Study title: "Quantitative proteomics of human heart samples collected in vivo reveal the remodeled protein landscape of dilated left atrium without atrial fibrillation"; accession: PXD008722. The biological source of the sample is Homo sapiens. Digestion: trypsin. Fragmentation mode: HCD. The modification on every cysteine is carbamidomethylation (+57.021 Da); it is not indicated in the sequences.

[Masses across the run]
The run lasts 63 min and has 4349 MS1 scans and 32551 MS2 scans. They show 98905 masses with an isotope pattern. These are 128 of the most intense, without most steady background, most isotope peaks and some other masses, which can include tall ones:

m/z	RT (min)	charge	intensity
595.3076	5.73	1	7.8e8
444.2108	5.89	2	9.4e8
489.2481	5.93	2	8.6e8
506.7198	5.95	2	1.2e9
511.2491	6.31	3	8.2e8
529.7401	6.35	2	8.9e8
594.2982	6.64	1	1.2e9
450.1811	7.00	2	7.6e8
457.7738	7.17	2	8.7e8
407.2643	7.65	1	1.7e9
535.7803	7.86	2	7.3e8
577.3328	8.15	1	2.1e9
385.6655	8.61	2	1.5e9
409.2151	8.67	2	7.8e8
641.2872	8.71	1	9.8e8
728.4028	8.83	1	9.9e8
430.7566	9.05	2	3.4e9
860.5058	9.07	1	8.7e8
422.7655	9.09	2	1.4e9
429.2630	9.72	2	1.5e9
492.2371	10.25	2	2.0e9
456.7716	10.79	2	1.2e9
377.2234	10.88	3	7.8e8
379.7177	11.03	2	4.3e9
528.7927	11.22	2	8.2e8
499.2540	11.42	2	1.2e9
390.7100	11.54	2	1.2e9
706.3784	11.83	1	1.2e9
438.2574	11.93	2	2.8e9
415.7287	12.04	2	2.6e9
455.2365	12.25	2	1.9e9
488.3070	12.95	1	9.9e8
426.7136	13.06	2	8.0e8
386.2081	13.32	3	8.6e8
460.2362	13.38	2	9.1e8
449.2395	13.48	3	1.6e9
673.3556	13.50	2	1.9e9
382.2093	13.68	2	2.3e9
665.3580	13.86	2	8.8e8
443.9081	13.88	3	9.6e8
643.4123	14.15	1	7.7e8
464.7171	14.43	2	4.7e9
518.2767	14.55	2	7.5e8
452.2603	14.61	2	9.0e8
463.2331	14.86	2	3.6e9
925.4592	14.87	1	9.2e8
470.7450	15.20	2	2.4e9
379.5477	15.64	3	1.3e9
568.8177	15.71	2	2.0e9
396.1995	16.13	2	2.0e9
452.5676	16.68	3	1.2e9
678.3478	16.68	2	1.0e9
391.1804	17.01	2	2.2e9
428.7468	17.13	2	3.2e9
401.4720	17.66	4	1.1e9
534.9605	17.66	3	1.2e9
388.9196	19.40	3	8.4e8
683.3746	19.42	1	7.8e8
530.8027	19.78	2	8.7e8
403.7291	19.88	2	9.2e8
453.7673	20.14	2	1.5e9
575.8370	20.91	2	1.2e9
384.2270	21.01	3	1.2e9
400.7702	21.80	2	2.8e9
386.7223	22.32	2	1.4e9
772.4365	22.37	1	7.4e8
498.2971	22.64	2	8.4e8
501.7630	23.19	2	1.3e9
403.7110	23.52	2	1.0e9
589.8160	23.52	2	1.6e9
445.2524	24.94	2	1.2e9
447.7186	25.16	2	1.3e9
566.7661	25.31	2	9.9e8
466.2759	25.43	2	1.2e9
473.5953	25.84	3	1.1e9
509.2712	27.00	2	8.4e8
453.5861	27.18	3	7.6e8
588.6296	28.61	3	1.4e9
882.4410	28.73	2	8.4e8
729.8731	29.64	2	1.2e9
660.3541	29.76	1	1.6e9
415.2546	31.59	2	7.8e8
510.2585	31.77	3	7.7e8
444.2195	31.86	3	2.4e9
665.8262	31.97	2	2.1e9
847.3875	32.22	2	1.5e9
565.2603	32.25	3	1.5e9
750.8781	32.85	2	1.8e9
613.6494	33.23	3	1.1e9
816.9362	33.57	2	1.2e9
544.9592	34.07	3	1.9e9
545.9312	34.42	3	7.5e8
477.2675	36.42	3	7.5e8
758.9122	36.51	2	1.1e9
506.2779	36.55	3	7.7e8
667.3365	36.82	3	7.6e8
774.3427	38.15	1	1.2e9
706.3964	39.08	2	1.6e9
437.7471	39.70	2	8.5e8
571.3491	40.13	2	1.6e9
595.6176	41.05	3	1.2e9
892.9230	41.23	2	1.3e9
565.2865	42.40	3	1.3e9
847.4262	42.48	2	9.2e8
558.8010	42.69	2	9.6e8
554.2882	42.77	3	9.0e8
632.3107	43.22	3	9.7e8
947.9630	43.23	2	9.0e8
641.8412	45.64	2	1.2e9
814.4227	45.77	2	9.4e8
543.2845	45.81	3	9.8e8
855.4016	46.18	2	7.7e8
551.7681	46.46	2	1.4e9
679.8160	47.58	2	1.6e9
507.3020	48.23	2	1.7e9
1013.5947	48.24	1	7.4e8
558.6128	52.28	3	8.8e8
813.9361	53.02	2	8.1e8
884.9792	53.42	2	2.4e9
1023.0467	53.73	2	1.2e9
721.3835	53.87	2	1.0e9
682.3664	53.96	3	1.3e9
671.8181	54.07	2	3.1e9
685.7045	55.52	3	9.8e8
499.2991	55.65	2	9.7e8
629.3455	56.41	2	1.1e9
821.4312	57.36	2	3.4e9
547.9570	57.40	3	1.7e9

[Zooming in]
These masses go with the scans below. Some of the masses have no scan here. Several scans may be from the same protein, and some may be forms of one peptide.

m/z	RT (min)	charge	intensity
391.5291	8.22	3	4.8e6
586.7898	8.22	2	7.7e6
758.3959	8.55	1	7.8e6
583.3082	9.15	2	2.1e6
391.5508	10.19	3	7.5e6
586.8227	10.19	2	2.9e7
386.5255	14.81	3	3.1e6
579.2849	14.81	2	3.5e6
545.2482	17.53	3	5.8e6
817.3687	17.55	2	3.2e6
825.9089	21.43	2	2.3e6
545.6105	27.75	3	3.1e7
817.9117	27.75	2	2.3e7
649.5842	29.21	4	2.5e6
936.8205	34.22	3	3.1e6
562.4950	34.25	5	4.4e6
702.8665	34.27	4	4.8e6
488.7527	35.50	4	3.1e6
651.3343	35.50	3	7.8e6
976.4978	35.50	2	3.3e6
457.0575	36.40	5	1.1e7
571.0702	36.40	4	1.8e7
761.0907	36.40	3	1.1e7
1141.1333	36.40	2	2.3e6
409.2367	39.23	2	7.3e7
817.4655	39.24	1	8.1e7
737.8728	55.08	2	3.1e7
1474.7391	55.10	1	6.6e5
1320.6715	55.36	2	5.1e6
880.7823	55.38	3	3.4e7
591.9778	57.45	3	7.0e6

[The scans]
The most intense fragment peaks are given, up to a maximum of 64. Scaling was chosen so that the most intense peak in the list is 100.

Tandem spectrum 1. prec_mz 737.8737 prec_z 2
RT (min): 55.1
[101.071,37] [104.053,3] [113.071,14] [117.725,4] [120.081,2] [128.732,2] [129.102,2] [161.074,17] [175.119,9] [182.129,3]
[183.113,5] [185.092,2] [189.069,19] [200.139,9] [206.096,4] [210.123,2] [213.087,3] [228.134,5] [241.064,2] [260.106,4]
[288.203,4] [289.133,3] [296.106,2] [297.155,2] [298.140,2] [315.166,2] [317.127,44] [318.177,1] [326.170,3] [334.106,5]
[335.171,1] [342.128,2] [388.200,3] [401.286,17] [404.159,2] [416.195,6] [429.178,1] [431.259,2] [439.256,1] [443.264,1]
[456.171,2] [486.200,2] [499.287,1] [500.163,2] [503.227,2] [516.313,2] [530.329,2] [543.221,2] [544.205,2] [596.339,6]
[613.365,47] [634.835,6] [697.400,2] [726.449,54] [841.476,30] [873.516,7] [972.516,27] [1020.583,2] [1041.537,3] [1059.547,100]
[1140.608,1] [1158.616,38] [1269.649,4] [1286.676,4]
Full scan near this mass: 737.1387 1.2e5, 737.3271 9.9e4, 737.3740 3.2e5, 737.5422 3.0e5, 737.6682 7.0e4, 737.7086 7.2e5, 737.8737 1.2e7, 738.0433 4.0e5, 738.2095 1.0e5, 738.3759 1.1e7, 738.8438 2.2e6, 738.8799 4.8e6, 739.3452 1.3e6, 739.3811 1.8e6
Call: GMQVSMDIPDILR [99%]
Peaks accounted for: y(1) at 175.119; y(2) at 288.203; y(3) at 401.286; y(4) at 516.313; y(5) at 613.365; y(6) at 726.449; y(7) at 841.476; y(8) at 972.516; y(9) at 1059.547; y(10) at 1158.616; y(11) at 1286.676; b(2) at 189.069; b(3) at 317.127; b(4) at 416.195; b(5) at 503.227; y(4)-NH3 at 499.287; y(5)-NH3 at 596.339; y(9)-H2O at 1041.537; y(10)-H2O at 1140.608; y(11)-NH3 at 1269.649; y(11)-H2O(2+) at 634.835; b(5)-NH3 at 486.200; a(2) at 161.074; a(3) at 289.133; a(4) at 388.200; int PD-CO at 185.092; int QV-CO at 200.139; int PD at 213.087; int QV at 228.134; int MQ at 260.106; int QVS-H2O at 297.155; int QVS at 315.166; int DIP at 326.170; int SMD at 334.106; int IPDI at 439.256; immonium Q at 101.071; immonium M at 104.053

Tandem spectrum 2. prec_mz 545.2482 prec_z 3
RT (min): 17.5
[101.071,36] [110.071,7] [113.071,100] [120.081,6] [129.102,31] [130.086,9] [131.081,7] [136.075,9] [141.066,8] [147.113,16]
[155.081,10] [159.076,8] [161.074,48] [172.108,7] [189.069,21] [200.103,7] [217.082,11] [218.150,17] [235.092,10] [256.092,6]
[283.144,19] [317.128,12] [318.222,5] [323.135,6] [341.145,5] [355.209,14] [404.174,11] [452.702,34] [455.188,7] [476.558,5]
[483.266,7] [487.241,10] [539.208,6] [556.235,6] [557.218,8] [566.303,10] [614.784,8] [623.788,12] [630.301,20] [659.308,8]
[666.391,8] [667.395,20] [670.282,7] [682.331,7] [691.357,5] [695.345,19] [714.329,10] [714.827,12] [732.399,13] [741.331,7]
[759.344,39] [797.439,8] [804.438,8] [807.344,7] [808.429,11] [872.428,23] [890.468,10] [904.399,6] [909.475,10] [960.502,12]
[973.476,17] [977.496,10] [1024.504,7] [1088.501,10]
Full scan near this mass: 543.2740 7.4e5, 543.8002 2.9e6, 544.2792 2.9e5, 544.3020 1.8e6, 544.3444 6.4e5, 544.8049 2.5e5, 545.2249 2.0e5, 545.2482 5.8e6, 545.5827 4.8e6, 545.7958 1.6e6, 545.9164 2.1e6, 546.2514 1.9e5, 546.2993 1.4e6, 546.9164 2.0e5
Call: GMQAGTDTLEM[Oxidation]QHAK [99%]
Peaks accounted for: y(1) at 147.113; y(2) at 218.150; y(3) at 355.209; y(4) at 483.266; y(5) at 630.301; y(6) at 759.344; y(7) at 872.428; y(8) at 973.476; y(8)(2+) at 487.241; y(9) at 1088.501; y(11)(2+) at 623.788; y(12)(2+) at 659.308; b(2) at 189.069; b(3) at 317.128; y(1)-H2O at 129.102; y(1)-NH3 at 130.086; y(5)-CH4SO at 566.303; y(6)-CH4SO at 695.345; y(6)-H2O at 741.331; y(7)-CH4SO at 808.429; y(8)-CH4SO at 909.475; y(9)-CH4SO at 1024.504; y(11)-H2O(2+) at 614.784; y(13)-H2O(2+) at 714.329; y(13)-NH3(2+) at 714.827; a(2) at 161.074; immonium Q at 101.071; immonium H at 110.071

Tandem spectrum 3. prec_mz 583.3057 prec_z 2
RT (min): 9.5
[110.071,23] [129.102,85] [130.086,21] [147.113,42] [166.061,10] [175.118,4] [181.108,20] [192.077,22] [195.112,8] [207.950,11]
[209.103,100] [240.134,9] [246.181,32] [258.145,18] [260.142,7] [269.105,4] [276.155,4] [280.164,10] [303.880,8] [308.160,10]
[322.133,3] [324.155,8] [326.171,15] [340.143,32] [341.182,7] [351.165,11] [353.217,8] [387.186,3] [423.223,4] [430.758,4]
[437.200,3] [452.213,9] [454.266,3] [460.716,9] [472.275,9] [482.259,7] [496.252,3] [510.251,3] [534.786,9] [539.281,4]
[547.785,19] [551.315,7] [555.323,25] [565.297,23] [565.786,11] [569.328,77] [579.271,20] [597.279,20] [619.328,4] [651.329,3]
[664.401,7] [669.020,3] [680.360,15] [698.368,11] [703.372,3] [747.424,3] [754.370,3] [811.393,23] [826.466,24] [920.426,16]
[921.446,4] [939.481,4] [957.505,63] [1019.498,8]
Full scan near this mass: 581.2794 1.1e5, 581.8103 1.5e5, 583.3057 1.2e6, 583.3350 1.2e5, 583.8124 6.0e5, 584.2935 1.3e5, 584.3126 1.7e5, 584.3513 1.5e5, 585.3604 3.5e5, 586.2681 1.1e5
Call: AHMKEPPEVK [99%]
Peaks accounted for: y(1) at 147.113; y(2) at 246.181; y(4) at 472.275; y(5) at 569.328; y(6) at 698.368; y(7) at 826.466; y(8) at 957.505; y(9)(2+) at 547.785; b(2) at 209.103; b(3) at 340.143; b(5) at 597.279; b(8) at 920.426; b(8)(2+) at 460.716; b(9) at 1019.498; b(9)(2+) at 510.251; y(1)-H2O at 129.102; y(1)-NH3 at 130.086; y(4)-H2O at 454.266; y(5)-H2O at 551.315; y(6)-H2O at 680.360; b(3)-H2O at 322.133; b(5)-H2O at 579.271; a(2) at 181.108; int PP at 195.112; int KE-H2O at 240.134; int KE at 258.145; int MK at 260.142; int HM at 269.105; int PEV-H2O at 308.160; int EPP at 324.155; int PEV at 326.171; int PPEV at 423.223; immonium H at 110.071

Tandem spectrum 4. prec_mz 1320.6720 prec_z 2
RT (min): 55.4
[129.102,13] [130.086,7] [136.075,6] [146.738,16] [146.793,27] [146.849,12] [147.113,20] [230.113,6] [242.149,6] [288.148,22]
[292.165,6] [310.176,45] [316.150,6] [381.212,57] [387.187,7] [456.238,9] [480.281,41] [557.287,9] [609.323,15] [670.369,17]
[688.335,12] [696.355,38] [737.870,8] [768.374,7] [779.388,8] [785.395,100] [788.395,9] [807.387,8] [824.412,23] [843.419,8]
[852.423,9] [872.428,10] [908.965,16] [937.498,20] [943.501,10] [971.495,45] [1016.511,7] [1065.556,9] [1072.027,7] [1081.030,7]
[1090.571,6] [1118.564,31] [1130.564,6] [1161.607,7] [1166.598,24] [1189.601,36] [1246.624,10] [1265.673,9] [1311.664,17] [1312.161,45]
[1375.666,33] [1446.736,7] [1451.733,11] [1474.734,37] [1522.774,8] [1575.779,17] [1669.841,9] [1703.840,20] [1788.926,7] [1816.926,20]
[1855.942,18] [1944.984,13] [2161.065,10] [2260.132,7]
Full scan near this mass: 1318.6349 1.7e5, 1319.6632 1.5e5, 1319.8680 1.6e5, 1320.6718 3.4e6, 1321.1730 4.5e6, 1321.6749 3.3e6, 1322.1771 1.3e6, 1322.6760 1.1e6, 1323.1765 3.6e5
Call: RMPATIDSVFAGEVTQLQSEVAYK [99%]
Peaks accounted for: y(1) at 147.113; y(2) at 310.176; y(3) at 381.212; y(4) at 480.281; y(5) at 609.323; y(6) at 696.355; y(7) at 824.412; y(8) at 937.498; y(9) at 1065.556; y(10) at 1166.598; y(11) at 1265.673; y(13) at 1451.733; y(14) at 1522.774; y(15) at 1669.841; y(17) at 1855.942; b(2) at 288.148; b(4) at 456.238; b(5) at 557.287; b(6) at 670.369; b(7) at 785.395; b(8) at 872.428; b(9) at 971.495; b(10) at 1118.564; b(11) at 1189.601; b(12) at 1246.624; b(13) at 1375.666; b(13)(2+) at 688.335; b(14) at 1474.734; b(14)(2+) at 737.870; b(15) at 1575.779; b(15)(2+) at 788.395; b(16) at 1703.840; b(16)(2+) at 852.423; b(17) at 1816.926; b(17)(2+) at 908.965; b(18) at 1944.984; b(19)(2+) at 1016.511; b(20) at 2161.065; b(20)(2+) at 1081.030; b(21) at 2260.132; b(21)(2+) at 1130.564; y(1)-H2O at 129.102; y(1)-NH3 at 130.086; y(2)-H2O at 292.165; y(7)-NH3 at 807.387; b(7)-NH3 at 768.374; b(15)-H2O(2+) at 779.388; b(16)-H2O(2+) at 843.419; b(20)-H2O(2+) at 1072.027; a(9) at 943.501; a(10) at 1090.571; a(11) at 1161.607; a(14) at 1446.736; a(17) at 1788.926; precursor-H2O(2+) at 1311.664; precursor-NH3(2+) at 1312.161; int TQ at 230.113; int QL at 242.149; int IDS at 316.150; int GEVT at 387.187; immonium Y at 136.075

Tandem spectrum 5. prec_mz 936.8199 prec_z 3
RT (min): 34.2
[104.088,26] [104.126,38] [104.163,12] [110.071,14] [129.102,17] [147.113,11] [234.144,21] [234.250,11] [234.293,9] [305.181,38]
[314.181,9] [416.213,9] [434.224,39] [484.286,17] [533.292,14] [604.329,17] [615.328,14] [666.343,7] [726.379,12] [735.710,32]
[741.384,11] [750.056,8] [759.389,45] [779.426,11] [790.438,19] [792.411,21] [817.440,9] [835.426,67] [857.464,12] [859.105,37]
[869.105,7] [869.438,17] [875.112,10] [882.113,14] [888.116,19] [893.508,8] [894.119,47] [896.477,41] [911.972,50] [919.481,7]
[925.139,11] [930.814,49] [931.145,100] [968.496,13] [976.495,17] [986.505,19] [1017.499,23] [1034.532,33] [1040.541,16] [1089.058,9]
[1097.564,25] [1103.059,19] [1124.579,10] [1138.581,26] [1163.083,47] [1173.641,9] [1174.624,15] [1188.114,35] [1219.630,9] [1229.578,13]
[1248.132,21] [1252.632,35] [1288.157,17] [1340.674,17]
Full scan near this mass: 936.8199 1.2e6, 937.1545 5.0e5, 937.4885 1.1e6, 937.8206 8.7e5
Call: KGQGIMNKEPAVIGRPDFEHAVEASK [99%]
Peaks accounted for: y(1) at 147.113; y(2) at 234.144; y(3) at 305.181; y(4) at 434.224; y(5) at 533.292; y(6) at 604.329; y(7) at 741.384; y(9) at 1017.499; y(11) at 1229.578; y(17)(2+) at 911.972; y(18)(2+) at 976.495; y(19)(2+) at 1040.541; y(20)(2+) at 1097.564; y(21)(2+) at 1163.083; y(22)(2+) at 1219.630; y(23)(2+) at 1248.132; y(24)(3+) at 875.112; y(25)(2+) at 1340.674; y(25)(3+) at 894.119; b(3) at 314.181; b(5) at 484.286; b(6) at 615.328; b(8) at 857.464; b(9) at 986.505; b(15)(2+) at 790.438; b(17)(2+) at 896.477; b(19)(2+) at 1034.532; b(20)(2+) at 1103.059; b(21)(2+) at 1138.581; b(22)(2+) at 1188.114; b(23)(2+) at 1252.632; b(24)(2+) at 1288.157; y(1)-H2O at 129.102; y(4)-H2O at 416.213; y(20)-NH3(2+) at 1089.058; b(9)-H2O at 968.496; precursor-H2O(3+) at 930.814; precursor-NH3(3+) at 931.145; immonium H at 110.071

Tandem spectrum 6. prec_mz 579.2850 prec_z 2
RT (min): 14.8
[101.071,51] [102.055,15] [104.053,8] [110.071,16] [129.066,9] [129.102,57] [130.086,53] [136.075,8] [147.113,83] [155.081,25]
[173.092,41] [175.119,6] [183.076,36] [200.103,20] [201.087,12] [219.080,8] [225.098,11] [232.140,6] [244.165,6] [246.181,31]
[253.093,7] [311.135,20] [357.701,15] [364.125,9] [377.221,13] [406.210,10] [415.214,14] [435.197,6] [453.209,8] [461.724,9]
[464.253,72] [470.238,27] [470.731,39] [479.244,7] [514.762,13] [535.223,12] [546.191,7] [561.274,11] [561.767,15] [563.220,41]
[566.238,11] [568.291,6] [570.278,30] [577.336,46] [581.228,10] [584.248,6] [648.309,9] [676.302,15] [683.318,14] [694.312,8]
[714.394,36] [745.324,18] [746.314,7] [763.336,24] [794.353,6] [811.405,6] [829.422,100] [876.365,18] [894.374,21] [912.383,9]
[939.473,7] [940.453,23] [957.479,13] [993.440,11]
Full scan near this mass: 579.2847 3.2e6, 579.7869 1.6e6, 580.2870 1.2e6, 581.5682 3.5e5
Call: EAQN[Deamidated]HISMVK [99%]
Peaks accounted for: y(1) at 147.113; y(2) at 246.181; y(3) at 377.221; y(4) at 464.253; y(5) at 577.336; y(6) at 714.394; y(6)(2+) at 357.701; y(7) at 829.422; y(7)(2+) at 415.214; y(8) at 957.479; y(8)(2+) at 479.244; y(9)(2+) at 514.762; b(2) at 201.087; b(5) at 581.228; b(6) at 694.312; b(8) at 912.383; y(1)-H2O at 129.102; y(1)-NH3 at 130.086; y(7)-H2O at 811.405; y(7)-H2O(2+) at 406.210; y(8)-H2O at 939.473; y(8)-NH3 at 940.453; y(8)-H2O(2+) at 470.238; y(8)-NH3(2+) at 470.731; b(2)-H2O at 183.076; b(3)-H2O at 311.135; b(5)-H2O at 563.220; b(6)-H2O at 676.302; b(7)-H2O at 763.336; b(8)-H2O at 894.374; b(9)-H2O at 993.440; a(1) at 102.055; a(2) at 173.092; precursor-H2O(2+) at 570.278; int AQ at 200.103; int SM at 219.080; int N[Deamidated]H-CO at 225.098; int N[Deamidated]H at 253.093; int N[Deamidated]HIS at 453.209; immonium Q at 101.071; immonium M at 104.053; immonium H at 110.071

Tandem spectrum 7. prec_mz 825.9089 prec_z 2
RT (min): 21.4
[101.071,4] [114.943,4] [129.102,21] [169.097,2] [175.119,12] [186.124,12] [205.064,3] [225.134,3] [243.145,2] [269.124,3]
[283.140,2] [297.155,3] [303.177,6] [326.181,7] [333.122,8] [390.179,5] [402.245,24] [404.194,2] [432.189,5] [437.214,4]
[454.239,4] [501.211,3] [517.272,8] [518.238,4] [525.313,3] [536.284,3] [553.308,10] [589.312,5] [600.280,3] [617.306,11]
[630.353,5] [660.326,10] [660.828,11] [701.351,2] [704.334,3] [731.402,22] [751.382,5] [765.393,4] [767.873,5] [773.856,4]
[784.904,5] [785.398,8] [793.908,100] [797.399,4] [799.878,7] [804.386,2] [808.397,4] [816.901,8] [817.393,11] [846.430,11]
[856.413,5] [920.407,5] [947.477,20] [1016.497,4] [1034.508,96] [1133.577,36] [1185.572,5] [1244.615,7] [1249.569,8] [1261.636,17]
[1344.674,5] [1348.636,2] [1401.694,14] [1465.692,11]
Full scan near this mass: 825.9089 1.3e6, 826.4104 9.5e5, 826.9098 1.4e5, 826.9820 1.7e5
Call: GKGM[Oxidation]QVSTDTLDVQR [99%]
Peaks accounted for: y(1) at 175.119; y(2) at 303.177; y(3) at 402.245; y(4) at 517.272; y(5) at 630.353; y(6) at 731.402; y(7) at 846.430; y(8) at 947.477; y(9) at 1034.508; y(10) at 1133.577; y(11) at 1261.636; y(13) at 1465.692; y(14)(2+) at 797.399; b(2) at 186.124; b(3) at 243.145; b(4) at 390.179; b(5) at 518.238; b(6) at 617.306; b(7) at 704.334; b(9) at 920.407; b(12) at 1249.569; b(13) at 1348.636; y(9)-H2O at 1016.497; y(11)-NH3 at 1244.615; y(12)-CH4SO at 1344.674; y(13)-CH4SO at 1401.694; y(14)-CH4SO(2+) at 765.393; b(2)-NH3 at 169.097; b(3)-H2O at 225.134; b(4)-CH4SO at 326.181; b(5)-CH4SO at 454.239; b(5)-NH3 at 501.211; b(6)-CH4SO at 553.308; b(6)-NH3 at 600.280; b(9)-CH4SO at 856.413; b(12)-CH4SO at 1185.572; a(6) at 589.312; precursor-CH4SO(2+) at 793.908; precursor-H2O(2+) at 816.901; precursor-NH3(2+) at 817.393; int GM[Oxidation] at 205.064; int GM[Oxidation]Q at 333.122; int GM[Oxidation]QV at 432.189; immonium Q at 101.071

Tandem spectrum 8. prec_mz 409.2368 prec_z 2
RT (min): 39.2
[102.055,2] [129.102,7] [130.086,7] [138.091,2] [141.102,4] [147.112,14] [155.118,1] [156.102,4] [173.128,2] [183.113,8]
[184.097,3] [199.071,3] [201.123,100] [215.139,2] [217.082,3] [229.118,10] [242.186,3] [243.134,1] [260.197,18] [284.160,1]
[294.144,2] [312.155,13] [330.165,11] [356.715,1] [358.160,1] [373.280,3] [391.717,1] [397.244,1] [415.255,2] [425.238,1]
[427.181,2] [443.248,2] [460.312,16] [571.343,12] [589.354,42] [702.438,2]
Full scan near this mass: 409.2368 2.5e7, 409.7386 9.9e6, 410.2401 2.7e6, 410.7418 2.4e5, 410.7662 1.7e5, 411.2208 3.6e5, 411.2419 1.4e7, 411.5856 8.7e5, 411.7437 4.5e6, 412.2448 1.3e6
Call: DLESIIK [99%]
Peaks accounted for: y(1) at 147.112; y(2) at 260.197; y(3) at 373.280; y(4) at 460.312; y(5) at 589.354; y(6) at 702.438; b(2) at 229.118; b(3) at 358.160; y(1)-H2O at 129.102; y(1)-NH3 at 130.086; y(2)-H2O at 242.186; y(5)-H2O at 571.343; b(4)-H2O at 427.181; a(2) at 201.123; a(3) at 330.165; int ES-H2O at 199.071; int LE-CO at 215.139; int ES at 217.082; int LE at 243.134; int LESI at 443.248; immonium E at 102.055

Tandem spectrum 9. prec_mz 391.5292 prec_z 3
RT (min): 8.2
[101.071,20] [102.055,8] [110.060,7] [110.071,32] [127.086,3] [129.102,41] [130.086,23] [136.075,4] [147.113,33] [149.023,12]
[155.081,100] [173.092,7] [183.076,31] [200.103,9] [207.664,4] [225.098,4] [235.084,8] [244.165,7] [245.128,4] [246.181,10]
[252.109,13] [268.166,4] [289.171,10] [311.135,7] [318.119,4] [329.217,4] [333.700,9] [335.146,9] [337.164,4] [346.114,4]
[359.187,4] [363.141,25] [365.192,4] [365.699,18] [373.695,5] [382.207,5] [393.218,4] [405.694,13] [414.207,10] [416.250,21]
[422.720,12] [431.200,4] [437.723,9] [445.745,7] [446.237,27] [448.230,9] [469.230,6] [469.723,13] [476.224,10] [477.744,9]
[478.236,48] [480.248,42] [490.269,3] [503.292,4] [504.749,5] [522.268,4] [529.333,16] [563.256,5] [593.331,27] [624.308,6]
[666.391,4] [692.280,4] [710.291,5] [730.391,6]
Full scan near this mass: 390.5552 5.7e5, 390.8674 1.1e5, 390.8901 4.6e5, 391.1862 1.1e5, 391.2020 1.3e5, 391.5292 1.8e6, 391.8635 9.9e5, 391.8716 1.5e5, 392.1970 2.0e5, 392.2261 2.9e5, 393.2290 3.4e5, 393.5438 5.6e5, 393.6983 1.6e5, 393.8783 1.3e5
Against scan 6, the neutral mass is about 15.01 Da heavier. Recurring here: that scan's y(1) and y(2). Shifted by that mass, divided by the ion's charge: that scan's y(7)(2+) to 422.720, y(9)(2+) to 522.268.
Call: EAQNHISM[Oxidation]VK [99%]
Peaks accounted for: y(1) at 147.113; y(2) at 246.181; y(3) at 393.218; y(4) at 480.248; y(5) at 593.331; y(6) at 730.391; y(6)(2+) at 365.699; y(7)(2+) at 422.720; y(9)(2+) at 522.268; y(1)-H2O at 129.102; y(1)-NH3 at 130.086; y(3)-CH4SO at 329.217; y(4)-CH4SO at 416.250; y(5)-CH4SO at 529.333; y(6)-CH4SO at 666.391; y(6)-CH4SO(2+) at 333.700; y(7)-NH3(2+) at 414.207; y(8)-H2O(2+) at 477.744; y(8)-NH3(2+) at 478.236; y(9)-CH4SO(2+) at 490.269; b(2)-H2O at 183.076; b(3)-H2O at 311.135; a(1) at 102.055; a(2) at 173.092; int NHI at 365.192; immonium Q at 101.071; immonium H at 110.071

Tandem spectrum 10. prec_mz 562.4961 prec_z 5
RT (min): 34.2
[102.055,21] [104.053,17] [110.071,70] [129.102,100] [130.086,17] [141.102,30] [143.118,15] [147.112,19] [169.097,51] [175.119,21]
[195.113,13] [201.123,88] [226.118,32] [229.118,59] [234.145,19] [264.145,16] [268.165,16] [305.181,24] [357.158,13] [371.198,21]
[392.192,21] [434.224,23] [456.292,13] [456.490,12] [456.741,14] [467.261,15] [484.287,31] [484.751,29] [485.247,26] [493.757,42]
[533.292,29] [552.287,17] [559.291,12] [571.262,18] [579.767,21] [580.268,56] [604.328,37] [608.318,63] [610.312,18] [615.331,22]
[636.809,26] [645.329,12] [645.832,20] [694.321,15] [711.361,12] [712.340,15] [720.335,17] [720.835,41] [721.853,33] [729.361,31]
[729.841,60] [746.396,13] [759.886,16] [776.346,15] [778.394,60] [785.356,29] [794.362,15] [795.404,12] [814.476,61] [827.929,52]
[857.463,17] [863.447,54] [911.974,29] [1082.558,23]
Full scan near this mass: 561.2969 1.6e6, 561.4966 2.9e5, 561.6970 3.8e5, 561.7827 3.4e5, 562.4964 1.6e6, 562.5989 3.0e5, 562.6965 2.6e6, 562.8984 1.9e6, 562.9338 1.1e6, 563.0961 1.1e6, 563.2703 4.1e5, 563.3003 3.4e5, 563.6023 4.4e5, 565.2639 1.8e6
Same neutral mass as scan 5, in a different charge state and at about the same time. The peaks in common include that scan's b(8), y(1), y(2), y(3), y(4), y(5), y(6) and y(17)(2+).
Call: KGQGIMNKEPAVIGRPDFEHAVEASK [99%]
Peaks accounted for: y(1) at 147.112; y(2) at 234.145; y(3) at 305.181; y(4) at 434.224; y(5) at 533.292; y(6) at 604.328; y(13)(2+) at 721.853; y(14)(2+) at 778.394; y(15)(2+) at 827.929; y(15)(3+) at 552.287; y(16)(2+) at 863.447; y(17)(2+) at 911.974; y(17)(3+) at 608.318; b(5) at 484.287; b(6) at 615.331; b(8) at 857.463; b(9)(2+) at 493.757; y(1)-H2O at 129.102; y(1)-NH3 at 130.086; b(2)-NH3 at 169.097; b(5)-NH3 at 467.261; b(7)-H2O at 711.361; b(7)-NH3 at 712.340; b(9)-H2O(2+) at 484.751; b(9)-NH3(2+) at 485.247; a(5) at 456.292; int VE-CO at 201.123; int VE at 229.118; int PAV at 268.165; immonium E at 102.055; immonium M at 104.053; immonium H at 110.071

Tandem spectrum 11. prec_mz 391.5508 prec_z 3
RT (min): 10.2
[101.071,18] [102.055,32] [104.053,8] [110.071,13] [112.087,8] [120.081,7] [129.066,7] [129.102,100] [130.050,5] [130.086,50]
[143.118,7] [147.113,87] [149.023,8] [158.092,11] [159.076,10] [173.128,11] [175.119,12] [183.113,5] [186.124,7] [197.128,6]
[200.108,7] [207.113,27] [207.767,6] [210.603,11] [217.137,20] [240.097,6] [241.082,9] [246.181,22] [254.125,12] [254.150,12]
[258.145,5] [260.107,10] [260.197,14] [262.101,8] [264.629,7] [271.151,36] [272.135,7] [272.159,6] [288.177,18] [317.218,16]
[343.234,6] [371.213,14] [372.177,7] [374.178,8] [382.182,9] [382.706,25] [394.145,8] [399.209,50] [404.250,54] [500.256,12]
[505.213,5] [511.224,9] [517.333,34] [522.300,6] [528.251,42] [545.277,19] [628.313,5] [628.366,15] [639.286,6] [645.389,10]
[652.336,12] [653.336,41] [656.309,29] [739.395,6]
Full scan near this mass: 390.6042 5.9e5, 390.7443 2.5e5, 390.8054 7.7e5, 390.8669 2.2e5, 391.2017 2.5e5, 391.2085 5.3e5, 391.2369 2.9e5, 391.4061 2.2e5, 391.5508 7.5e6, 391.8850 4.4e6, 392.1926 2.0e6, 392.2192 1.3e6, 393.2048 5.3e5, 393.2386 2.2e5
Call: RNQEQLSAVK [99%]
Peaks accounted for: y(1) at 147.113; y(2) at 246.181; y(3) at 317.218; y(4) at 404.250; y(5) at 517.333; y(6) at 645.389; b(2) at 271.151; b(3) at 399.209; b(3)(2+) at 200.108; b(4) at 528.251; b(4)(2+) at 264.629; b(5) at 656.309; y(1)-H2O at 129.102; y(1)-NH3 at 130.086; y(6)-NH3 at 628.366; y(9)-NH3(2+) at 500.256; b(2)-NH3 at 254.125; b(3)-NH3 at 382.182; b(4)-NH3 at 511.224; b(5)-NH3 at 639.286; a(3) at 371.213; a(5) at 628.313; int SA at 159.076; int LSA-H2O at 254.150; int SAV at 258.145; int LSA at 272.159; immonium Q at 101.071; immonium E at 102.055; immonium R-NH3 at 112.087

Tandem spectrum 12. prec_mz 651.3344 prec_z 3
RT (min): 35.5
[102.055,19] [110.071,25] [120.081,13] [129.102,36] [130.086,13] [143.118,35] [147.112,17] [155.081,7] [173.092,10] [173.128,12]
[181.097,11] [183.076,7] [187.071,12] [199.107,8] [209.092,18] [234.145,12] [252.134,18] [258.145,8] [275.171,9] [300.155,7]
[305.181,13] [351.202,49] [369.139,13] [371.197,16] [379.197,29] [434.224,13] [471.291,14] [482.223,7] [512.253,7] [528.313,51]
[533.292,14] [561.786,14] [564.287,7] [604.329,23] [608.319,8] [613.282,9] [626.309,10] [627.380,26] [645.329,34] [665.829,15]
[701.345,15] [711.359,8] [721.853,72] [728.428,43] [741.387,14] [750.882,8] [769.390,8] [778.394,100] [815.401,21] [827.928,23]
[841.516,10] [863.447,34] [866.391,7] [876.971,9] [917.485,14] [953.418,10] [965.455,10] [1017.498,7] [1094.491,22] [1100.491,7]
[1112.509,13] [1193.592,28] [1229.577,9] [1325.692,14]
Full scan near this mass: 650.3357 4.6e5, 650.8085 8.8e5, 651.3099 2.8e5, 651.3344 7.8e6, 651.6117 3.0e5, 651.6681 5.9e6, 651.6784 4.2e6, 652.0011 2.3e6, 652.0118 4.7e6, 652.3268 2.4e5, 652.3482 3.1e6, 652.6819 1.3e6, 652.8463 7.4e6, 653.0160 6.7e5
Relative to scan 5, the neutral mass is about 856.46 Da lighter. Shared peaks include that scan's y(2), y(3), y(4), y(5), y(6), y(7), y(9) and y(11).
Call: EPAVIGRPDFEHAVEASK [99%]
Peaks accounted for: y(1) at 147.112; y(2) at 234.145; y(3) at 305.181; y(4) at 434.224; y(5) at 533.292; y(6) at 604.329; y(7) at 741.387; y(7)(2+) at 371.197; y(9) at 1017.498; y(11) at 1229.577; y(13)(2+) at 721.853; y(14)(2+) at 778.394; y(15)(2+) at 827.928; y(16)(2+) at 863.447; y(17)(3+) at 608.319; y(1)-H2O at 129.102; y(1)-NH3 at 130.086; y(5)-H2O(2+) at 258.145; y(14)-H2O(2+) at 769.390; b(2)-H2O at 209.092; b(4)-H2O at 379.197; b(9)-H2O at 917.485; b(11)-H2O at 1193.592; b(12)-H2O(2+) at 665.829; b(13)-H2O(2+) at 701.345; b(14)-H2O(2+) at 750.882; b(15)-H2O(2+) at 815.401; a(1) at 102.055; a(2) at 199.107; precursor-H2O(3+) at 645.329; int AVE at 300.155; immonium H at 110.071; immonium F at 120.081
Probably mixed in: EAGELKPEEEITVGPVQK (3+, m/z 651.68): y(2) at 275.171; y(4) at 471.291; y(5) at 528.313; y(6) at 627.380; y(7) at 728.428; y(8) at 841.516; b(10) at 1112.509; y(12) at 1325.692

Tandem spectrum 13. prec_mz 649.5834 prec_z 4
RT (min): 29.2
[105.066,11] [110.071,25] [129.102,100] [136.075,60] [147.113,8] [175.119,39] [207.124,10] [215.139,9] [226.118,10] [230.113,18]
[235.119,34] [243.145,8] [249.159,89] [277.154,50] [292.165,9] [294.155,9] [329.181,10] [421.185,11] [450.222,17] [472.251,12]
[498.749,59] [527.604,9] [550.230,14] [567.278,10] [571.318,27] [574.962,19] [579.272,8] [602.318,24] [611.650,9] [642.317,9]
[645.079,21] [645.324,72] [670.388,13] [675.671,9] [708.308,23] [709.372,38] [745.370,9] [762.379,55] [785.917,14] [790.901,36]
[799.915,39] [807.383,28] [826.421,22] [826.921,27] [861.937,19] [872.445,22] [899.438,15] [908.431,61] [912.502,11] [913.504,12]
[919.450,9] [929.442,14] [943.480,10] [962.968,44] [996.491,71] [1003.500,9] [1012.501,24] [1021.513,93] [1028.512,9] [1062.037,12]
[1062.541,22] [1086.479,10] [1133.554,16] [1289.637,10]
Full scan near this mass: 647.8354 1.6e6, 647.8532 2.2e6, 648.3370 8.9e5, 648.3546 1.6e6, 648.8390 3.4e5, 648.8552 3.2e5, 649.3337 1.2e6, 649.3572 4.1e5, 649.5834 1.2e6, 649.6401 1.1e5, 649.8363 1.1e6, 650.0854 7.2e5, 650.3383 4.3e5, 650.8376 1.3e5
Call: KNTQVVSDAAYKGVHPHIVEMDR via the M+1 peak [99%]
Peaks accounted for: y(1) at 175.119; y(3) at 421.185; y(4) at 550.230; y(6) at 762.379; y(7) at 899.438; y(7)(2+) at 450.222; y(8) at 996.491; y(8)(2+) at 498.749; y(9) at 1133.554; y(9)(2+) at 567.278; y(11) at 1289.637; y(11)(2+) at 645.324; y(12)(2+) at 709.372; y(13)(2+) at 790.901; y(13)(3+) at 527.604; y(14)(2+) at 826.421; y(15)(2+) at 861.937; y(15)(3+) at 574.962; y(16)(2+) at 919.450; y(17)(2+) at 962.968; y(17)(3+) at 642.317; y(18)(2+) at 1012.501; y(19)(2+) at 1062.037; b(2) at 243.145; b(4) at 472.251; b(5) at 571.318; b(6) at 670.388; b(8) at 872.445; b(9) at 943.480; b(15)(2+) at 799.915; b(17)(3+) at 611.650; y(18)-H2O(2+) at 1003.500; b(2)-NH3 at 226.118; b(5)-H2O(2+) at 277.154; precursor-NH3(4+) at 645.079; int HP-CO at 207.124; int TQ at 230.113; int HP at 235.119; int YK at 292.165; int GVH at 294.155; int TQV at 329.181; immonium H at 110.071; immonium Y at 136.075; y(14)(2+) isotope at 826.921; y(19)(2+) isotope at 1062.541

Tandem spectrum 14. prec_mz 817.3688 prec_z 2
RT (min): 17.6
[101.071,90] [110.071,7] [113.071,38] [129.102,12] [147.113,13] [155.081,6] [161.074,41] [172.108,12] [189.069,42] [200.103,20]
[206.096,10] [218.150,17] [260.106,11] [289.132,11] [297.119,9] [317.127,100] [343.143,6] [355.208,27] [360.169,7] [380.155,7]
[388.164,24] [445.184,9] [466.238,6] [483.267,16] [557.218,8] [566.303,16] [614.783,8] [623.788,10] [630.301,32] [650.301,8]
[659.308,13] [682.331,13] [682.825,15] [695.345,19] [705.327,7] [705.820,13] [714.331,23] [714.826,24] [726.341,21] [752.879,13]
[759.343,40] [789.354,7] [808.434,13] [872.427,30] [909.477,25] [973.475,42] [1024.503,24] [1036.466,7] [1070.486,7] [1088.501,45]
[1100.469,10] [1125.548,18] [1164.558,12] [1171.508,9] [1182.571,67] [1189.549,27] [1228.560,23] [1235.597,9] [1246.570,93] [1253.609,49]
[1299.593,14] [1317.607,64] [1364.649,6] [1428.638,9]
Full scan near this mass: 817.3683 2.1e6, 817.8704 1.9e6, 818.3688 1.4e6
Same neutral mass as scan 2, in a different charge state and at about the same time. The peaks in common include scan 2's y(4), y(5), y(6), y(7), y(8), y(9), y(11)(2+) and y(12)(2+).
Call: GMQAGTDTLEM[Oxidation]QHAK [99%]
Peaks accounted for: y(1) at 147.113; y(2) at 218.150; y(3) at 355.208; y(4) at 483.267; y(5) at 630.301; y(6) at 759.343; y(7) at 872.427; y(8) at 973.475; y(9) at 1088.501; y(10) at 1189.549; y(11) at 1246.570; y(11)(2+) at 623.788; y(12) at 1317.607; y(12)(2+) at 659.308; b(2) at 189.069; b(3) at 317.127; b(4) at 388.164; b(5) at 445.184; y(1)-H2O at 129.102; y(4)-NH3 at 466.238; y(5)-CH4SO at 566.303; y(6)-CH4SO at 695.345; y(7)-CH4SO at 808.434; y(8)-CH4SO at 909.477; y(9)-CH4SO at 1024.503; y(9)-H2O at 1070.486; y(10)-CH4SO at 1125.548; y(11)-CH4SO at 1182.571; y(11)-H2O at 1228.560; y(11)-H2O(2+) at 614.783; y(12)-CH4SO at 1253.609; y(12)-H2O at 1299.593; y(12)-H2O(2+) at 650.301; y(13)-NH3 at 1428.638; y(13)-H2O(2+) at 714.331; y(13)-NH3(2+) at 714.826; a(2) at 161.074; a(3) at 289.132; a(4) at 360.169; int QA-CO at 172.108; int QA at 200.103; int MQ at 260.106; immonium Q at 101.071; immonium H at 110.071

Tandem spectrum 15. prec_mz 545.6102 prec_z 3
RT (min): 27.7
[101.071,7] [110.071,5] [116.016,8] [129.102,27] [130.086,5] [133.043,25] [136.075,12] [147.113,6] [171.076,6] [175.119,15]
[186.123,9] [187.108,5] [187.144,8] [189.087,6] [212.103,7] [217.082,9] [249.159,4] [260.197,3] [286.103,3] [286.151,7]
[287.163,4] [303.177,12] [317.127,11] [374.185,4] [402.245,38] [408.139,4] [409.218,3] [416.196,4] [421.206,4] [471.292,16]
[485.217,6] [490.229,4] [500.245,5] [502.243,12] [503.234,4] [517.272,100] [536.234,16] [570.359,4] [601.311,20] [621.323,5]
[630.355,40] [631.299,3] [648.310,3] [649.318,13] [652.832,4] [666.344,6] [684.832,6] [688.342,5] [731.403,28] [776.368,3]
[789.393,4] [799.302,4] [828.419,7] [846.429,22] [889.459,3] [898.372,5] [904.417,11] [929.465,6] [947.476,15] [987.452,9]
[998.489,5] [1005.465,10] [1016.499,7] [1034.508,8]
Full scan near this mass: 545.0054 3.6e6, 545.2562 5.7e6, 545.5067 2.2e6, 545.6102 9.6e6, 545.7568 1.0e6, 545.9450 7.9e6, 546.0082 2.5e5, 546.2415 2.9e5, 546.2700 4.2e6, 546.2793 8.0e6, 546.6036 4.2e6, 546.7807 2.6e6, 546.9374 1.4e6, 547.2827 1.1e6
Relative to scan 7, this peptide measures about 15.99 Da lighter. Recurring here: scan 7's y(2), y(3), y(4), y(5), y(6), y(7), y(8) and y(9). Shifted by that mass: that scan's b(4) to 374.185, b(5) to 502.243, b(6) to 601.311, b(7) to 688.342, b(9) to 904.417.
Call: GKGMQVSTDTLDVQR [98%]
Peaks accounted for: y(1) at 175.119; y(2) at 303.177; y(3) at 402.245; y(4) at 517.272; y(5) at 630.355; y(6) at 731.403; y(7) at 846.429; y(8) at 947.476; y(9) at 1034.508; b(2) at 186.123; b(4) at 374.185; b(5) at 502.243; b(6) at 601.311; b(7) at 688.342; b(8) at 789.393; b(9) at 904.417; b(10) at 1005.465; b(10)(2+) at 503.234; y(2)-NH3 at 286.151; y(4)-NH3 at 500.245; y(7)-H2O at 828.419; y(8)-H2O at 929.465; y(9)-H2O at 1016.499; b(5)-NH3 at 485.217; b(10)-H2O at 987.452; int ST-H2O at 171.076; int VS at 187.108; int ST at 189.087; int TD at 217.082; int GMQ at 317.127; int GMQV at 416.196; immonium Q at 101.071

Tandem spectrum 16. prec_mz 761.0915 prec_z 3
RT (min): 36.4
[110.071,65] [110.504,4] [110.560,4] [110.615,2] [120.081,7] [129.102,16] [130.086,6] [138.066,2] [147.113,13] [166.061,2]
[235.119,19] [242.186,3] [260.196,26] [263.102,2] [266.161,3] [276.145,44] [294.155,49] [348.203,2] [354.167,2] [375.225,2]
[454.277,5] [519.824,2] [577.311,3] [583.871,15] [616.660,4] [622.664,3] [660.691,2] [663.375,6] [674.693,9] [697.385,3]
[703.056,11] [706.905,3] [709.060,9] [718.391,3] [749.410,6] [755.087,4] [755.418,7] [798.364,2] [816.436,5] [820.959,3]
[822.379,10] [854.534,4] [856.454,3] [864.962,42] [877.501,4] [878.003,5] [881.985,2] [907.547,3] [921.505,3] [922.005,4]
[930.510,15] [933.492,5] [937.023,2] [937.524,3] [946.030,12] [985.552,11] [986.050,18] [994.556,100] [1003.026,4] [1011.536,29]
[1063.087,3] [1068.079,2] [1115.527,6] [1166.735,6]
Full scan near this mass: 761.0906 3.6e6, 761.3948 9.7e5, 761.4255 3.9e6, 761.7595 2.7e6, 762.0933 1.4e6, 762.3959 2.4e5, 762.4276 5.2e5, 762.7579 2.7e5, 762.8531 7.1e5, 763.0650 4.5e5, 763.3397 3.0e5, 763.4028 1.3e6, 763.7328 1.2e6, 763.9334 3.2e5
Call: GVHPHIVEMDRRPGIIVDLK [99%]
Peaks accounted for: y(1) at 147.113; y(2) at 260.196; y(3) at 375.225; y(8) at 854.534; y(10) at 1166.735; y(10)(2+) at 583.871; y(12)(2+) at 706.905; y(14)(2+) at 820.959; y(15)(2+) at 877.501; y(16)(2+) at 946.030; y(17)(2+) at 994.556; y(17)(3+) at 663.375; y(18)(2+) at 1063.087; y(18)(3+) at 709.060; b(3) at 294.155; b(10) at 1115.527; b(18)(2+) at 1011.536; b(19)(2+) at 1068.079; y(1)-NH3 at 130.086; y(2)-H2O at 242.186; y(16)-H2O(2+) at 937.023; y(16)-NH3(2+) at 937.524; y(17)-H2O(2+) at 985.552; y(17)-NH3(2+) at 986.050; b(3)-H2O at 276.145; b(18)-NH3(2+) at 1003.026; a(2) at 129.102; a(3) at 266.161; precursor-H2O(3+) at 755.087; precursor-NH3(3+) at 755.418; int HP at 235.119; int PHI at 348.203; immonium H at 110.071; y(15)(2+) isotope at 878.003

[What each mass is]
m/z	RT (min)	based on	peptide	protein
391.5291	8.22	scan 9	EAQNHISM[Oxidation]VK	NEBL
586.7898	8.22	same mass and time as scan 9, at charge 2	EAQNHISM[Oxidation]VK	NEBL
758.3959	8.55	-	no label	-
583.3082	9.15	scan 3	AHMKEPPEVK	NEBL
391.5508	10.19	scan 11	RNQEQLSAVK	NEBL
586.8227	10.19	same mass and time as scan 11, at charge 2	RNQEQLSAVK	NEBL
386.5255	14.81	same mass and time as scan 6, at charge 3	EAQN[Deamidated]HISMVK	NEBL
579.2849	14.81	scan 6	EAQN[Deamidated]HISMVK	NEBL
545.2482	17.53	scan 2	GMQAGTDTLEM[Oxidation]QHAK	NEBL
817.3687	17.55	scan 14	GMQAGTDTLEM[Oxidation]QHAK	NEBL
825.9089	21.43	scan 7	GKGM[Oxidation]QVSTDTLDVQR	NEBL
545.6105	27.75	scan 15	GKGMQVSTDTLDVQR	NEBL
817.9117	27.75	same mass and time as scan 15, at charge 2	GKGMQVSTDTLDVQR	NEBL
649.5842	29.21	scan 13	KNTQVVSDAAYKGVHPHIVEMDR via the M+1 peak	NEBL
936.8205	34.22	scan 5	KGQGIMNKEPAVIGRPDFEHAVEASK	NEBL
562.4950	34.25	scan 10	KGQGIMNKEPAVIGRPDFEHAVEASK	NEBL
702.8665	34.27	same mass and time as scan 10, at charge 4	KGQGIMNKEPAVIGRPDFEHAVEASK	NEBL
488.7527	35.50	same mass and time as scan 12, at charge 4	EPAVIGRPDFEHAVEASK	NEBL
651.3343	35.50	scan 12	EPAVIGRPDFEHAVEASK	NEBL
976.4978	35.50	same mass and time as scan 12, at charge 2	EPAVIGRPDFEHAVEASK	NEBL
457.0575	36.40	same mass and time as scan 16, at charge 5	GVHPHIVEMDRRPGIIVDLK	NEBL
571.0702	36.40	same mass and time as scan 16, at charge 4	GVHPHIVEMDRRPGIIVDLK	NEBL
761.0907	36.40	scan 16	GVHPHIVEMDRRPGIIVDLK	NEBL
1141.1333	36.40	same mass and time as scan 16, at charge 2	GVHPHIVEMDRRPGIIVDLK	NEBL
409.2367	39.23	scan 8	DLESIIK	NEBL
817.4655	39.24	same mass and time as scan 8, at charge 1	DLESIIK	NEBL
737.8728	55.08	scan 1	GMQVSMDIPDILR	NEBL
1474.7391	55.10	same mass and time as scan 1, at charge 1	GMQVSMDIPDILR	NEBL
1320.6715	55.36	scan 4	RMPATIDSVFAGEVTQLQSEVAYK	NEBL
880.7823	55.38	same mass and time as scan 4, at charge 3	RMPATIDSVFAGEVTQLQSEVAYK	NEBL
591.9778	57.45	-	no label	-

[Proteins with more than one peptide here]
- Scans 1, 2, 3, 4, 5, 6, 7, 8, 9, 10, 11, 12, 13, 14, 15 and 16: 12 peptides of Nebulette (NEBL, O76041). These scans cover residues 104-127, 140-149, 199-224, 452-458, 461-475, 496-510, 535-547, 678-687, 775-784 and 811-842 of its 1014 residues.